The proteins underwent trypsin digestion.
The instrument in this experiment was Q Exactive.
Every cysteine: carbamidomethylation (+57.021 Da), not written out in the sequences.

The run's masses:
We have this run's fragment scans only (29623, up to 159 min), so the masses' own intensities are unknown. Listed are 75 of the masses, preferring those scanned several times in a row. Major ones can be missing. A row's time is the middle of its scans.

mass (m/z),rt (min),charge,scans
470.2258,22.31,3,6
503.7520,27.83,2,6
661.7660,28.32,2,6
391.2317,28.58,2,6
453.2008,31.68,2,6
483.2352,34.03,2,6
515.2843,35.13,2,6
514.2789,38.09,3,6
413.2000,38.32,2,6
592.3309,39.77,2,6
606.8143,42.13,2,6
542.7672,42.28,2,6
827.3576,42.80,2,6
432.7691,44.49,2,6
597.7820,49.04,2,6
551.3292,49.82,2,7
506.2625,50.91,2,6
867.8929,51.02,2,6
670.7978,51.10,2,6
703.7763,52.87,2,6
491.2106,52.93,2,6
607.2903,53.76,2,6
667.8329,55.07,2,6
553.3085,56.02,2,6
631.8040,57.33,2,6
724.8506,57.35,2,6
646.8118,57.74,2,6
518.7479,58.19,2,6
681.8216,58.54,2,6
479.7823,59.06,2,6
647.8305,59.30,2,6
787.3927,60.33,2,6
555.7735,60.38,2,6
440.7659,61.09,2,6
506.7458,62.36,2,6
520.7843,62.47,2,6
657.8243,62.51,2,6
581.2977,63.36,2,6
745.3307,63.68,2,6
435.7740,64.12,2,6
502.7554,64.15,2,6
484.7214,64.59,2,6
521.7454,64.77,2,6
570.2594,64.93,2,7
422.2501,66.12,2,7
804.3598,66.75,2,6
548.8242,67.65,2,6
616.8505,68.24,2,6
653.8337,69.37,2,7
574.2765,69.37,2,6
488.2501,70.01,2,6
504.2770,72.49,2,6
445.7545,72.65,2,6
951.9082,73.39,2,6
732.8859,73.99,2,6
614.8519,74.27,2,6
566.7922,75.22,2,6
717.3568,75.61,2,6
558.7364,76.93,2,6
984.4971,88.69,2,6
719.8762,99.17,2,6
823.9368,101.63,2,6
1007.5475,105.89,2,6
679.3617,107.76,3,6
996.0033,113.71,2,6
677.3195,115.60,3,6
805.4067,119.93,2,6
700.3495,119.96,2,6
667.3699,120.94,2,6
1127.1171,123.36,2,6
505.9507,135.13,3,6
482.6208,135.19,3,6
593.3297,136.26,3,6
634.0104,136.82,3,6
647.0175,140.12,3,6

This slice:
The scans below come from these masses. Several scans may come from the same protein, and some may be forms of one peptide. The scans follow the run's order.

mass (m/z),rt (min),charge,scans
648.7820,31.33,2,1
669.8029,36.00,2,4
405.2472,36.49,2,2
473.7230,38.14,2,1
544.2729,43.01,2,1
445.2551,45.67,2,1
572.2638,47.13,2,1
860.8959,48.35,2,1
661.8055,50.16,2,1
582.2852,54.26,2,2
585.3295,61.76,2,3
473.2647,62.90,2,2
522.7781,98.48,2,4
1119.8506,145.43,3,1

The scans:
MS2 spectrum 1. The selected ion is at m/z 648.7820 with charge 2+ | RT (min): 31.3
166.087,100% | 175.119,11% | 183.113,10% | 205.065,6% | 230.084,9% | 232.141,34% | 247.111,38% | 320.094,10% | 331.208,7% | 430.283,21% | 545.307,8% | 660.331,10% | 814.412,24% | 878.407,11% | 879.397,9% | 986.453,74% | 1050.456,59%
Candidate: VM(+15.99)GDAM(+15.99)DDVVGR, very high
From: Plastid lipid-associated protein/fibrillin conserved domain-containing protein (THAPSDRAFT_5362, B8C2Q2, Thalassiosira pseudonana)
Assignments: y1 (175.12) | b2-CH4SO (183.11) | int M(+15.99)G (205.07) | y2 (232.14) | b2 (247.11) | int M(+15.99)GD (320.09) | y3 (331.21) | y4 (430.28) | y5 (545.31) | y6 (660.33) | y8-CH4SO (814.41) | y8 (878.41) | y10-CH4SO (986.45) | y10 (1050.46)

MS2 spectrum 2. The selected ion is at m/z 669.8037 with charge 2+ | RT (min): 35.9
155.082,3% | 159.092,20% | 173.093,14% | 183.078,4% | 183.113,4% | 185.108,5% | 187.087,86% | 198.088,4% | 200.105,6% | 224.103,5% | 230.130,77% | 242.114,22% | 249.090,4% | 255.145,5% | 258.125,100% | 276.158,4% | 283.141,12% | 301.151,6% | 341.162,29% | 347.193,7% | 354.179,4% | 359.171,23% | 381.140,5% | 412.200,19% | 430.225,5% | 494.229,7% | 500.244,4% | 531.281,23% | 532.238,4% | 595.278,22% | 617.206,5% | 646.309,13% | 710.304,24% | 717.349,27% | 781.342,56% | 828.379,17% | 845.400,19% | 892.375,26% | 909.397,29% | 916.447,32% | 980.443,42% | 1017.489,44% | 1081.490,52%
Candidate: AWTAQADTM(+15.99)AEK, very high
From: Uncharacterized protein (THAPSDRAFT_3817, B8BYV5, Thalassiosira pseudonana)
Assignments: int TA-H2O (155.08) | W immonium (159.09) | int TA (173.09) | int AQ (200.11) | a2 (230.13) | int TM(+15.99) (249.09) | b2 (258.13) | y2 (276.16) | int TAQ-H2O (283.14) | int TAQ (301.15) | b3-H2O (341.16) | y3 (347.19) | b3 (359.17) | b4-H2O (412.20) | y4 (494.23) | y5-CH4SO (531.28) | y10-H2O²⁺ (532.24) | y5 (595.28) | y6-CH4SO (646.31) | y6 (710.30) | y7-CH4SO (717.35) | y7 (781.34) | y8-CH4SO (845.40) | y8-NH3 (892.38) | y8 (909.40) | y9 (980.44) | y10-CH4SO (1017.49) | y10 (1081.49)

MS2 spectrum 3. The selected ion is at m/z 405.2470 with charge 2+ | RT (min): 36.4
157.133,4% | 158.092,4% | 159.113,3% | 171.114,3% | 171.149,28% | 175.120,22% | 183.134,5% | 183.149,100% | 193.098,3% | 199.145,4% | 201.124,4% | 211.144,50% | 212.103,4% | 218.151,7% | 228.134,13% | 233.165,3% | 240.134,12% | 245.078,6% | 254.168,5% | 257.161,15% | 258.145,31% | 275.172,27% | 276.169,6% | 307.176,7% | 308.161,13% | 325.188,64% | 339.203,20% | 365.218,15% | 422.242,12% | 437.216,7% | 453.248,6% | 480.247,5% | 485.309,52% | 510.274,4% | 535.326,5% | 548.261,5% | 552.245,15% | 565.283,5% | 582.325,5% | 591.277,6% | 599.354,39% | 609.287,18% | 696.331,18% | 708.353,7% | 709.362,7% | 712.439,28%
Candidate: PLNPIQK, very high
From: Plastid lipid-associated protein/fibrillin conserved domain-containing protein (THAPSDRAFT_5362, B8C2Q2, Thalassiosira pseudonana)
Assignments: a2 (183.15) | b2 (211.14) | int NP (212.10) | int LN (228.13) | y2-H2O (257.16) | y2-NH3 (258.15) | y2 (275.17) | b3-H2O (307.18) | b3-NH3 (308.16) | b3 (325.19) | int PIQ (339.20) | b4 (422.24) | int NPIQ (453.25) | y4 (485.31) | b5 (535.33) | y5-NH3 (582.33) | y5 (599.35) | y6 (712.44)

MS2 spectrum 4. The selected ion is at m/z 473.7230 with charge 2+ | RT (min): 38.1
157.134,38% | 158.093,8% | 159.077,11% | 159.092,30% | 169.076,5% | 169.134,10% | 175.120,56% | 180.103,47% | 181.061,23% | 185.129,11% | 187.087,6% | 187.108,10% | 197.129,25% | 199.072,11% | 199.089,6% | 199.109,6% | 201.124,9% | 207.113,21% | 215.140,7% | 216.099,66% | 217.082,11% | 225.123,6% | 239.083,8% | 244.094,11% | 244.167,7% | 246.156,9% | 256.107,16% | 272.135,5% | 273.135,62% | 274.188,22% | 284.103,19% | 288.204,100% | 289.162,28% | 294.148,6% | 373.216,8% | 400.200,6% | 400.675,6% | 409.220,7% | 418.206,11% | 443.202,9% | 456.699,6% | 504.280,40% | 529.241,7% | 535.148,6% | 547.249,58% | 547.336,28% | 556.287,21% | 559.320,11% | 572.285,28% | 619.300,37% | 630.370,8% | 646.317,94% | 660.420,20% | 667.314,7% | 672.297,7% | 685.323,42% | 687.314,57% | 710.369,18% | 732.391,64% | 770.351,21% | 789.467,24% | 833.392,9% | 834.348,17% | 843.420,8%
Candidate: NWVEENR, very high
From: dolichyl-diphosphooligosaccharide--protein glycotransferase (THAPSDRAFT_4160, B8C135, Thalassiosira pseudonana)
Assignments: y1-NH3 (158.09) | W immonium (159.09) | y1 (175.12) | y2-NH3 (272.14) | a2 (273.14) | b2-NH3 (284.10) | y2 (289.16) | b3 (400.20) | y3 (418.21) | b4 (529.24) | y4 (547.25) | y5 (646.32)

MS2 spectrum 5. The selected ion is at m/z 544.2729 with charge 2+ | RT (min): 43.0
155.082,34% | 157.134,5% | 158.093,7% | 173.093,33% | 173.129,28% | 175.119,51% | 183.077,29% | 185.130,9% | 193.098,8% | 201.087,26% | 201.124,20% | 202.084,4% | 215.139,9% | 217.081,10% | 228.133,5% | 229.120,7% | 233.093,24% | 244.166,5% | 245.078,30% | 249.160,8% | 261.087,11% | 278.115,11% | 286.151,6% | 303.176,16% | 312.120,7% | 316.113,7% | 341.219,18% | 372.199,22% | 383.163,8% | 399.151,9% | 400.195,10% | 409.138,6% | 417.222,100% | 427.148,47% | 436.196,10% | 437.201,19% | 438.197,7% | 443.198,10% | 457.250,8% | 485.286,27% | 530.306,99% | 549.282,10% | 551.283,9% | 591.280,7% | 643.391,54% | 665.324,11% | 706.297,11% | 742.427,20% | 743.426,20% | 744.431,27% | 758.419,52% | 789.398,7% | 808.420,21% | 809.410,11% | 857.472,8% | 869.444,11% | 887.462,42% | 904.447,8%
Candidate: EAEDLINQR, very high
From: CCT-beta (THAPSDRAFT_33432, B8C0D6, Thalassiosira pseudonana)
Assignments: y1-NH3 (158.09) | a2 (173.09) | y1 (175.12) | b2-H2O (183.08) | b2 (201.09) | int DL-CO (201.12) | int ED-CO (217.08) | int DL (229.12) | int ED (245.08) | y2-NH3 (286.15) | y2 (303.18) | b3-H2O (312.12) | int AED (316.11) | int LIN (341.22) | y3-NH3 (400.20) | y3 (417.22) | b4-H2O (427.15) | y4 (530.31) | y5 (643.39) | y6 (758.42) | y7-H2O (869.44) | y7 (887.46)

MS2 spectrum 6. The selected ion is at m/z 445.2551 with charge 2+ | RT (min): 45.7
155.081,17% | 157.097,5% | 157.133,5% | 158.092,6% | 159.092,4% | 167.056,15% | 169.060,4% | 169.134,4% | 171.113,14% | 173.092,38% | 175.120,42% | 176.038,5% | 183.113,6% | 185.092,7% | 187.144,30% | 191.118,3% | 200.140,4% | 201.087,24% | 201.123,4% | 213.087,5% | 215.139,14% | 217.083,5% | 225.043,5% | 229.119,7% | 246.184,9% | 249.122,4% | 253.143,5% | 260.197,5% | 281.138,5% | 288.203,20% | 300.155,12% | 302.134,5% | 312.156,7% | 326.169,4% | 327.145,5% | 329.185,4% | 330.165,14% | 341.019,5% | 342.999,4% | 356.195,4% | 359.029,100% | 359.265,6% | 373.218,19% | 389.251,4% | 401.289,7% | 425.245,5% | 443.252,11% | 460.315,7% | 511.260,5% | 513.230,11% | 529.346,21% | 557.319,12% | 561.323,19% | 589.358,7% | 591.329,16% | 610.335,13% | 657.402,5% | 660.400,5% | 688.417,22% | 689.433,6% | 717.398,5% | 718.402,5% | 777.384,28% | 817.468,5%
Candidate: AEVETLVK via the M+1 peak, very high
From: EF-hand domain-containing protein (THAPSDRAFT_3085, B8BWR9, Thalassiosira pseudonana)
Assignments: a2 (173.09) | b2 (201.09) | y2 (246.18) | b3 (300.16) | y3 (359.27) | y4 (460.32) | y5 (589.36) | y6 (688.42) | y7 (817.47)

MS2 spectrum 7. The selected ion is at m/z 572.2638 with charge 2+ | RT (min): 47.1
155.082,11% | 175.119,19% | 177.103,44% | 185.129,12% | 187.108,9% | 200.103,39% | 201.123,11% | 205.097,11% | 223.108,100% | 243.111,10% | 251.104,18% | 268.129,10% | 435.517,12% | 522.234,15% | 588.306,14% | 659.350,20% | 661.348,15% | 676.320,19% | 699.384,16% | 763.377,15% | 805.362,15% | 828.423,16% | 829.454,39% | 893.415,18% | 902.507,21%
Candidate: no reliable match

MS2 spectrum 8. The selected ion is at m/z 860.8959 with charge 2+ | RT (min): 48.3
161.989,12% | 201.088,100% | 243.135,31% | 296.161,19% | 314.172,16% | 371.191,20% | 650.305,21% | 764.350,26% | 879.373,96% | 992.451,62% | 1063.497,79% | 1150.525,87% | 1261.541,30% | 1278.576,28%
Candidate: EALEQSAIDNSADETK, very high
From: CCT-beta (THAPSDRAFT_33432, B8C0D6, Thalassiosira pseudonana)
Assignments: b2 (201.09) | int LE (243.14) | b3-H2O (296.16) | b3 (314.17) | int LEQ (371.19) | y6 (650.31) | y7 (764.35) | y8 (879.37) | y9 (992.45) | y10 (1063.50) | y11 (1150.53) | y12-NH3 (1261.54) | y12 (1278.58)

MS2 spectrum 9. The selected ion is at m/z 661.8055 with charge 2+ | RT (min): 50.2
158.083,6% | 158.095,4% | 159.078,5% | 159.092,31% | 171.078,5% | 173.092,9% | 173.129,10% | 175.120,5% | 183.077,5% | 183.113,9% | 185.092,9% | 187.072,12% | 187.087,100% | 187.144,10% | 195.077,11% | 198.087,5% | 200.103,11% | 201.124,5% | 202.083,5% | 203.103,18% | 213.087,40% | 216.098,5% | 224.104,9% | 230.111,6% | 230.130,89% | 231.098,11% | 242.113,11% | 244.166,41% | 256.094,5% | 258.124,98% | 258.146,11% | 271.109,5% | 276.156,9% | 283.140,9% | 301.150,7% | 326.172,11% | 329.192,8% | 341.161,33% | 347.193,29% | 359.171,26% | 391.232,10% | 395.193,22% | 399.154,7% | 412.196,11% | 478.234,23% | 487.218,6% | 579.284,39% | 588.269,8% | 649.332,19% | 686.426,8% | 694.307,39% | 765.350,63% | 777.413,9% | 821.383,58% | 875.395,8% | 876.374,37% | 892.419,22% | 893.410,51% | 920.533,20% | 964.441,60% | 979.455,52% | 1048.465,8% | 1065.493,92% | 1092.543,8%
Compared with scan 2, this peptide measures about 16.00 Da lighter. Shared peaks include that scan's b2, b3, y2 and y3. Shifted by that mass: scan 2's y4 to 478.23, y5 to 579.28, y6 to 694.31, y7 to 765.35, y8 to 893.41.
Candidate: AWTAQADTMAEK, very high
From: Uncharacterized protein (THAPSDRAFT_3817, B8BYV5, Thalassiosira pseudonana)
Assignments: int AD-CO (159.08) | W immonium (159.09) | int TA (173.09) | int AD (187.07) | int AQ (200.10) | a2 (230.13) | b2 (258.12) | y2-H2O (258.15) | y2 (276.16) | int TAQ-H2O (283.14) | int TAQ (301.15) | b3-H2O (341.16) | y3 (347.19) | b3 (359.17) | b4-H2O (412.20) | y4 (478.23) | y5 (579.28) | y6 (694.31) | y7 (765.35) | y8-H2O (875.40) | y8-NH3 (876.37) | y8 (893.41) | y9 (964.44) | y10-NH3 (1048.47) | y10 (1065.49)

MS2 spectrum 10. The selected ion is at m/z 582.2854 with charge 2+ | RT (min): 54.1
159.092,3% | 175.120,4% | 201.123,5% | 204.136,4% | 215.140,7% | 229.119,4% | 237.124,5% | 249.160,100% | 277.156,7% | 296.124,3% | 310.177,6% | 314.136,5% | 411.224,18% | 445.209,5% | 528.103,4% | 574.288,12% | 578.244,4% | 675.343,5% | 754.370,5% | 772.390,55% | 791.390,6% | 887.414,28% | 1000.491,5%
Candidate: YIDPTYTYK, very high
From: RmlD-like substrate binding domain-containing protein (THAPSDRAFT_40788, B8C3A1, Thalassiosira pseudonana)
Assignments: int ID-CO (201.12) | int ID (229.12) | a2 (249.16) | b2 (277.16) | int DPT-H2O (296.12) | y2 (310.18) | int DPT (314.14) | y3 (411.22) | y4 (574.29) | y5 (675.34) | y6-H2O (754.37) | y6 (772.39) | y7 (887.41) | y8 (1000.49)

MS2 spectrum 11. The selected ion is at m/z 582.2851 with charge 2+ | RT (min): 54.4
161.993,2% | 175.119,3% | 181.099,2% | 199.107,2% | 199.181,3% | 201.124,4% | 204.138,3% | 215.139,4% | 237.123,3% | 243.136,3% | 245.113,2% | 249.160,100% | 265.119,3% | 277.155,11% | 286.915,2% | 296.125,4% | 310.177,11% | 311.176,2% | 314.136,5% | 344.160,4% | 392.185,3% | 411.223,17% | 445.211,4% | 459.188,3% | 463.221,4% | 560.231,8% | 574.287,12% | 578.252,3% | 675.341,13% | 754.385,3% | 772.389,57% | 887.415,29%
The same precursor as scan 10 and at about the same time. The peaks in common include scan 10's b2, y2, y3, y4, y5, y6 and y7.
Candidate: YIDPTYTYK, very high
From: RmlD-like substrate binding domain-containing protein (THAPSDRAFT_40788, B8C3A1, Thalassiosira pseudonana)
Assignments: int PT-H2O (181.10) | int PT (199.11) | int TY-CO (237.12) | a2 (249.16) | int TY (265.12) | b2 (277.16) | int DPT-H2O (296.13) | y2 (310.18) | int DPT (314.14) | b3 (392.19) | y3 (411.22) | int PTYT (463.22) | y4 (574.29) | y5 (675.34) | y6-H2O (754.39) | y6 (772.39) | y7 (887.42)

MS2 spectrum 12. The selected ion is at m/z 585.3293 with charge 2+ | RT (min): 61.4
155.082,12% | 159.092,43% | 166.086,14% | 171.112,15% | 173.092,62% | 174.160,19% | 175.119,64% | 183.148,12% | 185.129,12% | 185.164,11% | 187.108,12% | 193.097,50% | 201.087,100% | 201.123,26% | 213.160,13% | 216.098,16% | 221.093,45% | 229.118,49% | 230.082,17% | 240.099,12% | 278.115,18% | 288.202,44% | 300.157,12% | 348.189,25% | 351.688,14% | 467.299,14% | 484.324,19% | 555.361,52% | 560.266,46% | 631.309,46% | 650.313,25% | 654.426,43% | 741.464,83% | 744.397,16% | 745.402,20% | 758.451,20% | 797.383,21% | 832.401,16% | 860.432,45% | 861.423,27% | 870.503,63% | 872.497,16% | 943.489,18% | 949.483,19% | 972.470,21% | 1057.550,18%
Candidate: AEVESVAPVLR, very high
From: Plastid lipid-associated protein/fibrillin conserved domain-containing protein (THAPSDRAFT_5362, B8C2Q2, Thalassiosira pseudonana)
Assignments: int VA (171.11) | a2 (173.09) | y1 (175.12) | int VL-CO (185.16) | int SV (187.11) | b2 (201.09) | int EV-CO (201.12) | int VL (213.16) | int EV (229.12) | y2 (288.20) | b3 (300.16) | y4-NH3 (467.30) | y4 (484.32) | y5 (555.36) | y6 (654.43) | y7 (741.46) | y8 (870.50)

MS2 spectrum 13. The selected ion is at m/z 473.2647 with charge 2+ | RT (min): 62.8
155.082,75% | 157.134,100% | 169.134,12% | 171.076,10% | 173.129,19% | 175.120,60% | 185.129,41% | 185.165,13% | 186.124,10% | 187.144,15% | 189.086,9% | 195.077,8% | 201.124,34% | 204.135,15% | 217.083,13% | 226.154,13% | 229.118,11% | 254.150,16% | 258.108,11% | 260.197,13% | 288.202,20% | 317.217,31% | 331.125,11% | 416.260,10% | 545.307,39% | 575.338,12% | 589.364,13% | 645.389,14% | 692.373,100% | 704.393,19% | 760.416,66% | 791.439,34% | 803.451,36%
Candidate: GPVFEQLR, high
From: Plastid lipid-associated protein/fibrillin conserved domain-containing protein (THAPSDRAFT_5362, B8C2Q2, Thalassiosira pseudonana)
Assignments: b2 (155.08) | y1 (175.12) | a3 (226.15) | b3 (254.15) | int EQ (258.11) | y2 (288.20) | y3 (416.26) | y4 (545.31) | y5 (692.37) | y6 (791.44)

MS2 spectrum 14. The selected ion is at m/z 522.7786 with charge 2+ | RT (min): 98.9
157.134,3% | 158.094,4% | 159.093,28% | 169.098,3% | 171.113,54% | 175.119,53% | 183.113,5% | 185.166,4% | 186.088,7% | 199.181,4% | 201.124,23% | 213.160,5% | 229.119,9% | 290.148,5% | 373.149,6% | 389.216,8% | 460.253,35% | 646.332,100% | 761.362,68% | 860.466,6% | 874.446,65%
Candidate: no reliable match

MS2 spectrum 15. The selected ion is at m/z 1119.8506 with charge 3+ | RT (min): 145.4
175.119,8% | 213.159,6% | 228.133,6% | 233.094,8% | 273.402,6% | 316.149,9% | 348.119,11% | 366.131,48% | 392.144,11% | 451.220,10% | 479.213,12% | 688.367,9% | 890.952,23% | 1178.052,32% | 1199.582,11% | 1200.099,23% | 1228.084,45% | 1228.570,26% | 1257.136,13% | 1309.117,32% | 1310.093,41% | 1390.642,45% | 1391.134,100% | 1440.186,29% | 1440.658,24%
Candidate: YSDLVYYVDENTDCYLLSLDIDEDIRR, high
From: Uncharacterized protein (THAPSDRAFT_24760, B8CBZ6, Thalassiosira pseudonana)
Assignments: y1 (175.12) | int LV (213.16) | b2-H2O (233.09) | int SDL (316.15) | b3-H2O (348.12) | b3 (366.13) | a4 (451.22) | b4 (479.21) | y5 (688.37) | y14²⁺ (890.95) | y19²⁺ (1178.05) | y21²⁺ (1309.12) | y22²⁺ (1390.64) | y22²⁺+i (1391.13) | y23²⁺ (1440.19)

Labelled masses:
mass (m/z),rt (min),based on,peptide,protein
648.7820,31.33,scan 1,VM(+15.99)GDAM(+15.99)DDVVGR,Plastid lipid-associated protein/fibrillin conserved domain-containing protein (B8C2Q2)
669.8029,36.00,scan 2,AWTAQADTM(+15.99)AEK,Uncharacterized protein (B8BYV5)
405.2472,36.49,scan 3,PLNPIQK,Plastid lipid-associated protein/fibrillin conserved domain-containing protein (B8C2Q2)
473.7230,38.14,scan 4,NWVEENR,dolichyl-diphosphooligosaccharide--protein glycotransferase (B8C135)
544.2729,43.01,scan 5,EAEDLINQR,CCT-beta (B8C0D6)
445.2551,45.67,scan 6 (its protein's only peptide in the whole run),AEVETLVK via the M+1 peak,EF-hand domain-containing protein (B8BWR9) (rests on one peptide)
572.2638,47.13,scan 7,unknown,-
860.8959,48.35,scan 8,EALEQSAIDNSADETK,CCT-beta (B8C0D6)
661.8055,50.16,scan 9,AWTAQADTMAEK,Uncharacterized protein (B8BYV5)
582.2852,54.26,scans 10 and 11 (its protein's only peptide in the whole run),YIDPTYTYK,RmlD-like substrate binding domain-containing protein (B8C3A1) (rests on one peptide)
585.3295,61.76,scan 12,AEVESVAPVLR,Plastid lipid-associated protein/fibrillin conserved domain-containing protein (B8C2Q2)
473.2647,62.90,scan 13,GPVFEQLR,Plastid lipid-associated protein/fibrillin conserved domain-containing protein (B8C2Q2)
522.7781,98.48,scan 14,unknown,-
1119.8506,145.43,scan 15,YSDLVYYVDENTDCYLLSLDIDEDIRR,Uncharacterized protein (B8CBZ6)

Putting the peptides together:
- Scans 1, 3, 12 and 13: 4 peptides of Plastid lipid-associated protein/fibrillin conserved domain-containing protein (THAPSDRAFT_5362, B8C2Q2, Thalassiosira pseudonana). These scans cover residues 188-194, 273-283, 341-348 and 424-435 of its 543 residues.
- Scans 5 and 8: 2 peptides of CCT-beta (THAPSDRAFT_33432, B8C0D6, Thalassiosira pseudonana). These scans cover residues 94-102 and 121-136 of its 514 residues.